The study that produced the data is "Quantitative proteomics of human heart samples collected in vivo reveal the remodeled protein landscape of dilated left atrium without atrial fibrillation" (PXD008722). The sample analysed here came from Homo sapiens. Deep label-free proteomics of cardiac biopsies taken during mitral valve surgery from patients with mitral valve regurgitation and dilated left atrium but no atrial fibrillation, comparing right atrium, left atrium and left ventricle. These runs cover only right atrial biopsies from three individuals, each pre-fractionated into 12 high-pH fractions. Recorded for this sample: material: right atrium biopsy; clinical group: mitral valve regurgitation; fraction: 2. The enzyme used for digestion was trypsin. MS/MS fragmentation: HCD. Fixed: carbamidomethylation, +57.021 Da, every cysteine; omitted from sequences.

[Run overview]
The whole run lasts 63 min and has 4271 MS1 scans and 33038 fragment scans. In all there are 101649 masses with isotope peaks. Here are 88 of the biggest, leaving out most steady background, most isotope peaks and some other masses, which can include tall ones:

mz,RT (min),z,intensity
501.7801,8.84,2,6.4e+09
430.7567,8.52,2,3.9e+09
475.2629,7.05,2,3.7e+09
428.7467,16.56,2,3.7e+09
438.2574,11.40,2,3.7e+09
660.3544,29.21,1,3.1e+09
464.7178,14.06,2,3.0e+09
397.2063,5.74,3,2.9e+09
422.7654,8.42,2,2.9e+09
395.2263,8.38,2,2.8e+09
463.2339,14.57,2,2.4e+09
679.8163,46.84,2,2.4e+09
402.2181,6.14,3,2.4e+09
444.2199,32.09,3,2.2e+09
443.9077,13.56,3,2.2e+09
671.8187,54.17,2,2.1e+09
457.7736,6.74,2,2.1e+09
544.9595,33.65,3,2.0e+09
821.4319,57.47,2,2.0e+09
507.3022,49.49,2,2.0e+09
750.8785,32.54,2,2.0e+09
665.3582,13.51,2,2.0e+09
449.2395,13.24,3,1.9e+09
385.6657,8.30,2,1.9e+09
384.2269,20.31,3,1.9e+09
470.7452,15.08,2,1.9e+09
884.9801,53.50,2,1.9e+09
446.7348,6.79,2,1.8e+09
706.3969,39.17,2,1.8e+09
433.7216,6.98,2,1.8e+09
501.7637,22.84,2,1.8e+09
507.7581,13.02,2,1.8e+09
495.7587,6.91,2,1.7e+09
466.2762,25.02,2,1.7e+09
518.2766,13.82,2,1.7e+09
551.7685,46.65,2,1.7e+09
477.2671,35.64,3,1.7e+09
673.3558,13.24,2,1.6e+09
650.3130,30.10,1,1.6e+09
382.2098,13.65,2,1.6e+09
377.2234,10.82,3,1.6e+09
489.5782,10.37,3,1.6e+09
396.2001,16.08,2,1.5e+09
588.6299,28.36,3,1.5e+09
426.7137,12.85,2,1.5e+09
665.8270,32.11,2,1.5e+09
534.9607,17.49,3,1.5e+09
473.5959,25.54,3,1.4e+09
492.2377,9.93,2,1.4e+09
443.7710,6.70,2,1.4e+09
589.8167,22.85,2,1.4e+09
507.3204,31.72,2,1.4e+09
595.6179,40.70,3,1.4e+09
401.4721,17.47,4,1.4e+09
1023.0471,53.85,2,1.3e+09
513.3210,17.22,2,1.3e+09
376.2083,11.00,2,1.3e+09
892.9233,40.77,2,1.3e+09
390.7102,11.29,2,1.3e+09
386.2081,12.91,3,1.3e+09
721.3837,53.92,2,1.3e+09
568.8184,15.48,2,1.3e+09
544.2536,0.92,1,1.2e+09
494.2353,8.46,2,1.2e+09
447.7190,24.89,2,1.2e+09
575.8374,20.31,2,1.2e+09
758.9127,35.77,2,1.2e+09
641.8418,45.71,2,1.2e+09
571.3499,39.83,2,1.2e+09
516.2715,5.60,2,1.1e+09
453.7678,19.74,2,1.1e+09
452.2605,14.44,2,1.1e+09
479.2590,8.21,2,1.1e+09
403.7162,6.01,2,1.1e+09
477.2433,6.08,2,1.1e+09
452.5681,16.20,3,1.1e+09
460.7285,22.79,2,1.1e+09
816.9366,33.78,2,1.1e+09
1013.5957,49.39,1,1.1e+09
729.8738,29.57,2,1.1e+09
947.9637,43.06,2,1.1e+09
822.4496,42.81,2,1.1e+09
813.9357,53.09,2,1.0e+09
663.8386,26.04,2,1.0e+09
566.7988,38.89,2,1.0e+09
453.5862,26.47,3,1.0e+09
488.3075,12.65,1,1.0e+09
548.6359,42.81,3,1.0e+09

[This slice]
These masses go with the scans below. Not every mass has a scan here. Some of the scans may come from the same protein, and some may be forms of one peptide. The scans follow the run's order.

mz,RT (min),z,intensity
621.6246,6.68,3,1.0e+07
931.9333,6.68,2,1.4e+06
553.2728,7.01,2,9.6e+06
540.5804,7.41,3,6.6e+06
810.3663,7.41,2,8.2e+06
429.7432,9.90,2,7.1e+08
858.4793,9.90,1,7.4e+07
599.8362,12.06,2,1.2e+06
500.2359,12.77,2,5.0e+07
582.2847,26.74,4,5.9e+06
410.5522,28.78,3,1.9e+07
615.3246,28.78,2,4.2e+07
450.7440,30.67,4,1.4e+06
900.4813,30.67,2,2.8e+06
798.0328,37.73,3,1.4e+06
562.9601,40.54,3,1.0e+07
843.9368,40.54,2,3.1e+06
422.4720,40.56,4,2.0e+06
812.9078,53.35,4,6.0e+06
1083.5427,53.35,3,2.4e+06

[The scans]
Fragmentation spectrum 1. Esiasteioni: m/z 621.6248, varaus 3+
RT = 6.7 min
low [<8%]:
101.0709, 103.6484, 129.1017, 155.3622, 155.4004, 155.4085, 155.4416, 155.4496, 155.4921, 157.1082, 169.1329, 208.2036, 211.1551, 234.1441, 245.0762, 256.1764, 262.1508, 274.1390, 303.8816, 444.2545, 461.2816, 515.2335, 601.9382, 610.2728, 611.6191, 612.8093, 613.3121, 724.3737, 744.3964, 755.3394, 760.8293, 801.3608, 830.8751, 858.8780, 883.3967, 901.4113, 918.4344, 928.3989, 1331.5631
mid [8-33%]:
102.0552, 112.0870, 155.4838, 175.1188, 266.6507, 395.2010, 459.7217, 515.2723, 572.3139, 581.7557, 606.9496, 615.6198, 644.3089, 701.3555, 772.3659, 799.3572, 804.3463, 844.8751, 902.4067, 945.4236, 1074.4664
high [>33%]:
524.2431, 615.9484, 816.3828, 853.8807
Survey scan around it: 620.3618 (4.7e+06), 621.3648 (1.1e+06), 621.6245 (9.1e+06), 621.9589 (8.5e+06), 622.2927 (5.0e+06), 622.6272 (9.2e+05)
Fragment annotation: 101.07 is immonium Q, 102.06 is immonium E, 112.09 is immonium R-NH3, 157.11 is y1-H2O, 175.12 is y1, 245.08 is internal ED, 256.18 is b2, 262.15 is y2, 266.65 is y4^2, 395.20 is y6^2, 444.25 is b4, 459.72 is y7^2, 515.23 is y8-H2O^2, 515.27 is y4-NH3, 524.24 is y8^2, 572.31 is b5, 581.76 is y9^2, 615.62 is prec-H2O^3, 615.95 is prec-NH3^3, 644.31 is y5-NH3, 701.36 is b6, 760.83 is y12^2, 772.37 is y6-NH3, 799.36 is b7-NH3, 801.36 is b13^2, 804.35 is y13^2, 816.38 is b7, 844.88 is b14^2, 853.88 is y14^2, 901.41 is y7-NH3, 918.43 is y7, 928.40 is b8-NH3, 945.42 is b8, 1074.47 is b9, 1331.56 is b11
Likeliest peptide: RVSTQEDEEQENRSR (confidence 0.99)
Protein: Myomesin-2 (MYOM2, P54296)

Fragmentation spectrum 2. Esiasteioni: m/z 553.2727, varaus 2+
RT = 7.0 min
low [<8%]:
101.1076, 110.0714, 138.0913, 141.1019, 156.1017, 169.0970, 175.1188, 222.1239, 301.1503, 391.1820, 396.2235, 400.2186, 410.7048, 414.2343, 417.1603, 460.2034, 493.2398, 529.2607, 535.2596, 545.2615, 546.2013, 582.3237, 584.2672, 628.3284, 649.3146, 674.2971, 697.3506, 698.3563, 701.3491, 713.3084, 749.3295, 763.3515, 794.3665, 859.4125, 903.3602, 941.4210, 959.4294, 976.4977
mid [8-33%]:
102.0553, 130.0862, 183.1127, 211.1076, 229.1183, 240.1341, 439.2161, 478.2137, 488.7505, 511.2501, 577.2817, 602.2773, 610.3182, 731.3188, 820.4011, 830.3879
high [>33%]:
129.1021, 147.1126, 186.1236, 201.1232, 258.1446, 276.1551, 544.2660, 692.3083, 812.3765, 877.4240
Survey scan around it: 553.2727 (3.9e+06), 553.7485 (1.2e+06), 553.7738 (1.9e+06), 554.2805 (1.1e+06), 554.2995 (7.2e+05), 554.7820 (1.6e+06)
Fragment annotation: 101.11 is immonium K, 102.06 is a1, 129.10 is y1-H2O, 130.09 is y1-NH3, 147.11 is y1, 186.12 is internal GK, 201.12 is a2, 211.11 is b2-H2O, 229.12 is b2, 258.14 is a3, 276.16 is y2, 301.15 is internal GKD, 391.18 is y3, 396.22 is b4-H2O, 400.22 is internal VGKD, 410.70 is y7^2, 414.23 is b4, 417.16 is internal DVSD, 439.22 is y8^2, 460.20 is y4-H2O, 478.21 is y4, 488.75 is y9^2, 511.25 is b5-H2O, 529.26 is b5, 544.27 is prec-H2O^2, 577.28 is y5, 610.32 is b6-H2O, 628.33 is b6, 674.30 is y6-H2O, 692.31 is y6, 697.35 is b7-H2O, 812.38 is b8-H2O, 820.40 is y7, 830.39 is b8, 859.41 is y8-H2O, 877.42 is y8, 941.42 is b9-H2O, 959.43 is b9, 976.50 is y9
Likeliest peptide: EVGKDVSDEK (confidence 0.99)
Protein: Citrate synthase, mitochondrial (CS, O75390)

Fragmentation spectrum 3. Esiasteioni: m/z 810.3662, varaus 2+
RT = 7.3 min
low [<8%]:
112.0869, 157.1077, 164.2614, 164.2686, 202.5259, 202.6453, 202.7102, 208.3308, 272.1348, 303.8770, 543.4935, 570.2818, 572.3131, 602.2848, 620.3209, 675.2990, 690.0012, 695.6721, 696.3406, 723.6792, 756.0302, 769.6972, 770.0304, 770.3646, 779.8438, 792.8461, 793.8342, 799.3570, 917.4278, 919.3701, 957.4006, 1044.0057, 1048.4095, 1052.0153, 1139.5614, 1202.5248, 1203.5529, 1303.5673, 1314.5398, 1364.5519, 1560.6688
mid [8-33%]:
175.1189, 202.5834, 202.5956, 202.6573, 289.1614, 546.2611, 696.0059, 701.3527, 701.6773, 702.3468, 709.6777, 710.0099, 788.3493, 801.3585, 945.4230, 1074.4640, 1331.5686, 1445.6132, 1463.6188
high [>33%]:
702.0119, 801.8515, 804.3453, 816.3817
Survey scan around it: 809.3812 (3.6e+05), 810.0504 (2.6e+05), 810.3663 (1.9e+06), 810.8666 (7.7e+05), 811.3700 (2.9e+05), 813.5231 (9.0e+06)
Relative to scan 1, this peptide measures about 243.13 Da lighter. Recurring here: that scan's b5, b6, b7, b8, b9, b11 and y1. Moved by the same mass: that scan's y7 to 675.30 (y5 here).
Fragment annotation: 112.09 is immonium R-NH3, 157.11 is y1-H2O, 175.12 is y1, 272.13 is y2-NH3, 289.16 is y2, 546.26 is y4, 572.31 is b5, 675.30 is y5, 701.35 is b6, 799.36 is b7-NH3, 801.36 is prec-H2O^2, 801.85 is prec-NH3^2, 804.35 is y6, 816.38 is b7, 917.43 is a8, 919.37 is y7, 945.42 is b8, 1048.41 is y8, 1074.46 is b9, 1202.52 is b10, 1303.57 is a11, 1314.54 is b11-NH3, 1331.57 is b11, 1364.55 is y11, 1445.61 is b12, 1463.62 is y12
Likeliest peptide: RVSTQEDEEQENR (confidence 0.99)
Protein: Myomesin-2 (MYOM2, P54296)

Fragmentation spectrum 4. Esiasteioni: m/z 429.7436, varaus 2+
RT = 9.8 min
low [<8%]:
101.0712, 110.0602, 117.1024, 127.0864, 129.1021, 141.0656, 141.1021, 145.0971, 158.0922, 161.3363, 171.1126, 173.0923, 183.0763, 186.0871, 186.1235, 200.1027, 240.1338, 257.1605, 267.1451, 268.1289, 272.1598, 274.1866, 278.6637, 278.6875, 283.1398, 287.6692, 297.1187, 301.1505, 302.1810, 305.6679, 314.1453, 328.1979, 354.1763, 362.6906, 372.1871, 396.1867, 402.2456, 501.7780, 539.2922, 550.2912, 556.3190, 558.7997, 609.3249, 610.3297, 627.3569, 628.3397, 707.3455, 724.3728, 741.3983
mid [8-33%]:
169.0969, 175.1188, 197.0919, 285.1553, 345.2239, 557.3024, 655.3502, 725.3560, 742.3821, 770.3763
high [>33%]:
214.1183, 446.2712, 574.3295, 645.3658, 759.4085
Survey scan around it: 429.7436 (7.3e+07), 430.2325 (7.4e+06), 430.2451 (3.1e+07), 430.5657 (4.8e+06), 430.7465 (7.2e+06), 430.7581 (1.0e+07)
Fragment annotation: 101.07 is immonium Q, 145.10 is internal TA-CO, 158.09 is y1-NH3, 171.11 is internal AV, 173.09 is internal TA, 175.12 is y1, 186.09 is internal NA, 186.12 is a2, 197.09 is b2-NH3, 200.10 is internal AQ, 214.12 is b2, 257.16 is a3, 267.15 is b3-H2O, 268.13 is b3-NH3, 272.16 is internal TAV, 274.19 is y2, 278.66 is y5-H2O^2, 283.14 is internal AQT-H2O, 285.16 is b3, 287.67 is y5^2, 301.15 is internal AQT, 314.15 is internal NAQ, 328.20 is y3-NH3, 345.22 is y3, 372.19 is internal AQTA, 396.19 is b4-NH3, 446.27 is y4, 556.32 is y5-H2O, 557.30 is y5-NH3, 574.33 is y5, 627.36 is y6-H2O, 628.34 is y6-NH3, 645.37 is y6, 741.40 is y7-H2O, 742.38 is y7-NH3, 759.41 is y7
Likeliest peptide: VNAQTAVR (confidence 0.99)
Protein: Myomesin-2 (MYOM2, P54296)

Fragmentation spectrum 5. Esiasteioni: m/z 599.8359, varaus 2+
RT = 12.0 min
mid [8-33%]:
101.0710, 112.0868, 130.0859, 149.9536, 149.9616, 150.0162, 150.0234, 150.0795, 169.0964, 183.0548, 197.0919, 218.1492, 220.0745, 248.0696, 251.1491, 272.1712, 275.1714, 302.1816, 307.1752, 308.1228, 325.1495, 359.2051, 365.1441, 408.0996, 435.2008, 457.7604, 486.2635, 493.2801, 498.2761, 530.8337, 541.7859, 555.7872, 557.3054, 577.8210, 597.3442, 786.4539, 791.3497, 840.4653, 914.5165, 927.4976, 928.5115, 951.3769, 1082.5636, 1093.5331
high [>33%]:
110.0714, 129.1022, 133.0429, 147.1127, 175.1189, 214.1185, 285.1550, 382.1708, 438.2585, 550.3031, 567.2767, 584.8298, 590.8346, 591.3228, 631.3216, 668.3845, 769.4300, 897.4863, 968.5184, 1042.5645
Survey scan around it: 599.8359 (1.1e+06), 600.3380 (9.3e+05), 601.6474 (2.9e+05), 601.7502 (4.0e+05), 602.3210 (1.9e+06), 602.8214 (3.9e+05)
Relative to scan 4, the neutral mass is about 340.18 Da heavier. Recurring here: scan 4's b2, b3 and y1. Shifted by that mass, divided by the ion's charge: scan 4's y4 to 786.45 (y7 here), y5 to 914.52 (y8 here), y5^2 to 457.76 (y8^2 here).
Fragment annotation: 101.07 is immonium Q, 112.09 is immonium R-NH3, 175.12 is y1, 197.09 is b2-NH3, 214.12 is b2, 272.17 is y2, 285.16 is b3, 359.21 is y3, 457.76 is y8^2, 493.28 is y9^2, 498.28 is y4-NH3, 541.79 is y10-NH3^2, 550.30 is y10^2, 590.83 is prec-H2O^2, 591.32 is prec-NH3^2, 597.34 is y5-NH3, 668.38 is y6-NH3, 769.43 is y7-NH3, 786.45 is y7, 840.47 is b8, 897.49 is y8-NH3, 914.52 is y8, 927.50 is b9, 968.52 is y9-NH3, 1082.56 is y10-NH3
Likeliest peptide: VNAQTAVRSPR (confidence 0.99)
Protein: Myomesin-2 (MYOM2, P54296)

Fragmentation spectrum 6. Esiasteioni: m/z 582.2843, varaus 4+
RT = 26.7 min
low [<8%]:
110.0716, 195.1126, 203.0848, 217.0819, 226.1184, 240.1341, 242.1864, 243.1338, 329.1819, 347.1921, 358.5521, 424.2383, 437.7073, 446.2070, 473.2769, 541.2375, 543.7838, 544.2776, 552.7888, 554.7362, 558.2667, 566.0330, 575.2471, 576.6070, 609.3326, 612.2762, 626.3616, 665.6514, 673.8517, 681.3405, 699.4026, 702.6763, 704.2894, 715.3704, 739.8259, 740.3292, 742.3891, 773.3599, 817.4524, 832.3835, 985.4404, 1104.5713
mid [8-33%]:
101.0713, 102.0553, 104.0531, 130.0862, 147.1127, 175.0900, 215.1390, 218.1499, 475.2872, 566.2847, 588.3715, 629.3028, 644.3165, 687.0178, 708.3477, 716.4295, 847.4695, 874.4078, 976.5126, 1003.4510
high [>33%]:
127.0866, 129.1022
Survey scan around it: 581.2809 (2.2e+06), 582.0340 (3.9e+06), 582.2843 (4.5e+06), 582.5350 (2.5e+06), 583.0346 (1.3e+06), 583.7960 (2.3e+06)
Fragment annotation: none made
Likeliest peptide: no confident match

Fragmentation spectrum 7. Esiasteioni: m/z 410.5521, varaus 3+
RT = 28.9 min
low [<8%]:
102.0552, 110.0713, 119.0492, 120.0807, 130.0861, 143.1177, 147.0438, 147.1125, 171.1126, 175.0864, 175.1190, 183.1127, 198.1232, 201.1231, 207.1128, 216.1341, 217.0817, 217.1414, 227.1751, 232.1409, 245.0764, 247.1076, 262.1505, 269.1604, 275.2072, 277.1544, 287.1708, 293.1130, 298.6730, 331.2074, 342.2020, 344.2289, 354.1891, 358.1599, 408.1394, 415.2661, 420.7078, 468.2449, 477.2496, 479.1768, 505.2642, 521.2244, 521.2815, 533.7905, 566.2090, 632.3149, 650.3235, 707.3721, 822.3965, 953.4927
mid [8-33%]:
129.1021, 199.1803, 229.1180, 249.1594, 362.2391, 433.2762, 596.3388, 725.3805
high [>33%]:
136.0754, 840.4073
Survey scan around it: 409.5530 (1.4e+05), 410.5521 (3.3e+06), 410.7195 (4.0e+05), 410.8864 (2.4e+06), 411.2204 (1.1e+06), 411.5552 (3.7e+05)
Fragment annotation: 102.06 is immonium E, 129.10 is y1-H2O, 130.09 is y1-NH3, 136.08 is immonium Y, 147.11 is y1, 198.12 is internal SK-H2O, 199.18 is internal LL-CO, 201.12 is internal LD-CO, 216.13 is internal SK, 217.08 is internal DE-CO, 217.14 is y4^2, 227.18 is internal LL, 229.12 is internal LD, 245.08 is internal DE, 249.16 is a2, 269.16 is internal ASK-H2O, 275.21 is y2, 277.15 is b2, 287.17 is internal ASK, 293.11 is internal EY, 298.67 is y5^2, 342.20 is internal LLD, 344.23 is y3-H2O, 354.19 is y6-H2O^2, 358.16 is internal LDE, 362.24 is y3, 408.14 is internal DEY, 415.27 is y4-H2O, 420.71 is y7^2, 433.28 is y4, 468.24 is y8-H2O^2, 477.25 is y8^2, 479.18 is internal DEYA, 505.26 is b4, 521.22 is internal LDEY, 533.79 is y9^2, 596.34 is y5, 707.37 is y6-H2O, 725.38 is y6, 822.40 is y7-H2O, 840.41 is y7, 953.49 is y8
Likeliest peptide: YLLDEYASKK (confidence 0.99)
Protein: Myomesin-2 (MYOM2, P54296)

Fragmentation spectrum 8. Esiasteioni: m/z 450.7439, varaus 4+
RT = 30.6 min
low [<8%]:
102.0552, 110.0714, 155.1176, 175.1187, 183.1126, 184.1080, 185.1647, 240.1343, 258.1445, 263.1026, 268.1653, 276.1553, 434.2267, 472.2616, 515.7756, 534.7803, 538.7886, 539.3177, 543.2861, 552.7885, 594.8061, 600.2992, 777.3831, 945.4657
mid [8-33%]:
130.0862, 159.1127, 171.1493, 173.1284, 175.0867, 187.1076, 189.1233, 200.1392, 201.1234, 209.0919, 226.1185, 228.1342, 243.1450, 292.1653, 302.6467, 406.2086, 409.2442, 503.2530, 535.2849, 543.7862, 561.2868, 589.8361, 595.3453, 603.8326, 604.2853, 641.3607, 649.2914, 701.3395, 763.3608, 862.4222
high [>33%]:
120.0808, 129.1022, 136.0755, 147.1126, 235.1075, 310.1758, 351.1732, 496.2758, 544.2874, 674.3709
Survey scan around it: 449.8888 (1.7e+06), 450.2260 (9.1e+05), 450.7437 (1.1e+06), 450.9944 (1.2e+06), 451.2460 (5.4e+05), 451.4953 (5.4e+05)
Fragment annotation: 102.06 is immonium E, 129.10 is y1-H2O, 130.09 is y1-NH3, 136.08 is immonium Y, 147.11 is y1, 226.12 is b2-NH3, 243.15 is b2, 292.17 is y2-H2O, 310.18 is y2, 406.21 is b3, 409.24 is y3, 496.28 is y4, 503.25 is b9^2, 543.79 is b10-H2O^2, 552.79 is b10^2, 595.35 is y5, 649.29 is b6, 777.38 is b7
Likeliest peptide: NKYGGEKIDVTVSVYK (confidence 0.99)
Protein: Myomesin-2 (MYOM2, P54296)

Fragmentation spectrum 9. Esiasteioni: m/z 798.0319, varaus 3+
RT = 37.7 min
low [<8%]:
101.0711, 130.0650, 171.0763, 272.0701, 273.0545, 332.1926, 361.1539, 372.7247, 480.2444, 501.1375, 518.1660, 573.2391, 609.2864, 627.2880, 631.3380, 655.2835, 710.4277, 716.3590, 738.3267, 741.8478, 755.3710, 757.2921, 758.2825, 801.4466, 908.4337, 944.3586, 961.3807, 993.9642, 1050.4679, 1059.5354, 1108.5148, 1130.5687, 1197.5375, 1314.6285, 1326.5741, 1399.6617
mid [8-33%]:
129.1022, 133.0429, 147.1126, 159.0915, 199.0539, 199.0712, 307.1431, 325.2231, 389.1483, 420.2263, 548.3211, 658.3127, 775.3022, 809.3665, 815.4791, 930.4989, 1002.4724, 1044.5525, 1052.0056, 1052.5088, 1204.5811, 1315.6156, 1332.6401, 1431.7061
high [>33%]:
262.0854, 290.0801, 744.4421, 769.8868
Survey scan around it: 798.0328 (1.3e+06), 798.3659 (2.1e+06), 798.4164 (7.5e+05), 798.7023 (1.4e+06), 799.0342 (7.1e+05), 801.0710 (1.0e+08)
Fragment annotation: 101.07 is immonium Q, 129.10 is y1-H2O, 133.04 is a1, 147.11 is y1, 159.09 is immonium W, 262.09 is a2, 272.07 is b2-H2O, 290.08 is b2, 307.14 is y2, 325.22 is internal PVK, 361.15 is a3, 372.72 is y6^2, 389.15 is b3, 420.23 is y3, 518.17 is internal QCND, 548.32 is y4, 658.31 is y11-NH3^2, 716.36 is y12^2, 744.44 is y6, 757.29 is b7-H2O, 758.28 is b7-NH3, 775.30 is b7, 815.48 is y7, 930.50 is y8, 944.36 is b8-NH3, 961.38 is b8, 993.96 is y17-NH3^2, 1002.47 is y17^2, 1044.55 is y9, 1052.01 is y18^2, 1052.51 is y18^2 isotope, 1204.58 is y10, 1314.63 is y11-H2O, 1315.62 is y11-NH3, 1332.64 is y11, 1431.71 is y12
Likeliest peptide: CEVGTNNWVQCNDAPVKICK (confidence 0.99)
Protein: Myomesin-2 (MYOM2, P54296)

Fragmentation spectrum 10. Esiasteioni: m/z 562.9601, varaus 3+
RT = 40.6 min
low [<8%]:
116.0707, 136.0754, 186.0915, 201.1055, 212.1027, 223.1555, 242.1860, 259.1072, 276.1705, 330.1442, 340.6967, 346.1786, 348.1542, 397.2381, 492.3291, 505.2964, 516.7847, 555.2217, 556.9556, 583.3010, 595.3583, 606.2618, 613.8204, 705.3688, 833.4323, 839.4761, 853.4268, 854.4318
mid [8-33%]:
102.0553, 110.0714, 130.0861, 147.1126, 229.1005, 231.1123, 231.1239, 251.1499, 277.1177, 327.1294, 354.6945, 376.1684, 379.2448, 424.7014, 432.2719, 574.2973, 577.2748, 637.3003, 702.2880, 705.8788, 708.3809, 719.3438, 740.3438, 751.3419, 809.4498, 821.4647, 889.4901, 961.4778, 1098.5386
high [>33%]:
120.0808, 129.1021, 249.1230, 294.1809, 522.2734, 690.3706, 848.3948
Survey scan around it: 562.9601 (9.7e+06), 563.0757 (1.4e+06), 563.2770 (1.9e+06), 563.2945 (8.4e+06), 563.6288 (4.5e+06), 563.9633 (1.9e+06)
Fragment annotation: 102.06 is a1, 110.07 is immonium H, 120.08 is immonium F, 129.10 is y1-H2O, 130.09 is y1-NH3, 147.11 is y1, 201.11 is internal PM-CO, 212.10 is internal PN, 223.16 is internal HL-CO, 229.10 is internal PM, 242.19 is internal LK, 249.12 is a2, 251.15 is internal HL, 259.11 is b2-H2O, 276.17 is y2-H2O, 277.12 is b2, 294.18 is y2, 327.13 is internal PND, 330.14 is b3-H2O, 348.15 is b3, 354.69 is b6-H2O^2, 376.17 is internal PMF, 379.24 is internal LKH, 424.70 is y7^2, 492.33 is internal LKHL, 516.78 is b9-H2O^2, 522.27 is y4, 555.22 is internal PNDPM, 556.96 is prec-H2O^3, 574.30 is b10-H2O^2, 583.30 is b10^2, 613.82 is y10^2, 637.30 is y5, 702.29 is internal PNDPMF, 705.88 is y12^2, 708.38 is b6-H2O, 751.34 is y6, 821.46 is b7-H2O, 839.48 is b7, 848.39 is y7, 961.48 is y8, 1098.54 is y9
Likeliest peptide: EFALKHLPNDPMFK (confidence 0.99)
Protein: Citrate synthase, mitochondrial (CS, O75390)

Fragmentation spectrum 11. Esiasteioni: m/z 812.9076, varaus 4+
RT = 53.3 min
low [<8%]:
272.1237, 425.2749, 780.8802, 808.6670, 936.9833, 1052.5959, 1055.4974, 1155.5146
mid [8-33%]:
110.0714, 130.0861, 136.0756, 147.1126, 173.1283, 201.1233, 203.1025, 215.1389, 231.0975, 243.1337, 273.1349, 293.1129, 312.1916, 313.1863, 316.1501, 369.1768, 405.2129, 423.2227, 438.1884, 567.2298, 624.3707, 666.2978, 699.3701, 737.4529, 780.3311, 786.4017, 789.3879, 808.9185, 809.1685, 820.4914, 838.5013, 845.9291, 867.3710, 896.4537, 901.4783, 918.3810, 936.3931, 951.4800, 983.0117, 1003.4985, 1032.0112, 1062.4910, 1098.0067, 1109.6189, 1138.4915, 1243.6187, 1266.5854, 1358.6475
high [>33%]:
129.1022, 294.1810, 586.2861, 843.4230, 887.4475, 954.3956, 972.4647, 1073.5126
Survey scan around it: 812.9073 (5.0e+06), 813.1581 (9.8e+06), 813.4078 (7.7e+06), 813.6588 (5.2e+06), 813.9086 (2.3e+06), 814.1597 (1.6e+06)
Fragment annotation: 110.07 is immonium H, 129.10 is y1-H2O, 130.09 is y1-NH3, 136.08 is immonium Y, 147.11 is y1, 173.13 is internal TV-CO, 201.12 is internal TV, 203.10 is internal TE-CO, 215.14 is internal TI, 231.10 is internal TE, 272.12 is internal SSP, 273.13 is a2, 293.11 is internal YE, 294.18 is y2, 312.19 is internal PTI, 313.19 is internal PSK, 316.15 is internal TVD, 405.21 is y3-H2O, 423.22 is y3, 425.27 is internal PTIL, 438.19 is b3, 567.23 is b4, 586.29 is y4, 624.37 is internal PSKPTI, 666.30 is b5, 699.37 is y5, 780.88 is b14-NH3^2, 786.40 is y6, 789.39 is b14^2, 843.42 is y7, 845.93 is b15^2, 867.37 is b7, 887.45 is b16-H2O^2, 896.45 is b16^2, 936.39 is b8-H2O, 936.98 is b17-H2O^2, 954.40 is b8, 972.46 is y8, 983.01 is y18-H2O^2, 1003.50 is b18^2, 1032.01 is b19^2, 1055.50 is y9-H2O, 1073.51 is y9, 1138.49 is b10, 1243.62 is y11, 1266.59 is b11, 1358.65 is y12
Likeliest peptide: NWHEVNSSPSKPTILTVDGLTEGSLYEFK (confidence 0.99)
Protein: Myomesin-2 (MYOM2, P54296)

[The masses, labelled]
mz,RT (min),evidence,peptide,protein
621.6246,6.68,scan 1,RVSTQEDEEQENRSR,MYOM2
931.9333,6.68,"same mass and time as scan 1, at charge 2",RVSTQEDEEQENRSR,MYOM2
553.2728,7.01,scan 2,EVGKDVSDEK,CS
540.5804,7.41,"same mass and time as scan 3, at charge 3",RVSTQEDEEQENR,MYOM2
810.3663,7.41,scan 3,RVSTQEDEEQENR,MYOM2
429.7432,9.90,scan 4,VNAQTAVR,MYOM2
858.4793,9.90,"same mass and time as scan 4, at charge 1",VNAQTAVR,MYOM2
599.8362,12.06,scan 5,VNAQTAVRSPR,MYOM2
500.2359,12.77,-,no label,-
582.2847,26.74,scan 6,no label,-
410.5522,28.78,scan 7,YLLDEYASKK,MYOM2
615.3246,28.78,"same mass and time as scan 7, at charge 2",YLLDEYASKK,MYOM2
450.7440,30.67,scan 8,NKYGGEKIDVTVSVYK,MYOM2
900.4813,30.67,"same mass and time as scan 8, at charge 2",NKYGGEKIDVTVSVYK,MYOM2
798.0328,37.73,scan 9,CEVGTNNWVQCNDAPVKICK,MYOM2
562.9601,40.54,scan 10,EFALKHLPNDPMFK,CS
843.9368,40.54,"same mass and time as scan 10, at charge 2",EFALKHLPNDPMFK,CS
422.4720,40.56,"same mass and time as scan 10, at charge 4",EFALKHLPNDPMFK,CS
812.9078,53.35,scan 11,NWHEVNSSPSKPTILTVDGLTEGSLYEFK,MYOM2
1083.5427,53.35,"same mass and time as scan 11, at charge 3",NWHEVNSSPSKPTILTVDGLTEGSLYEFK,MYOM2

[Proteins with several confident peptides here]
- Scans 1, 3, 4, 5, 7, 8, 9 and 11: 8 peptides of Myomesin-2 (MYOM2, P54296). These scans cover residues 27-36, 74-88, 422-441, 559-569, 756-784 and 1422-1437 of its 1465 residues.
- Scans 2 and 10: 2 peptides of Citrate synthase, mitochondrial (CS, O75390). These scans cover residues 318-327 and 362-375 of its 466 residues.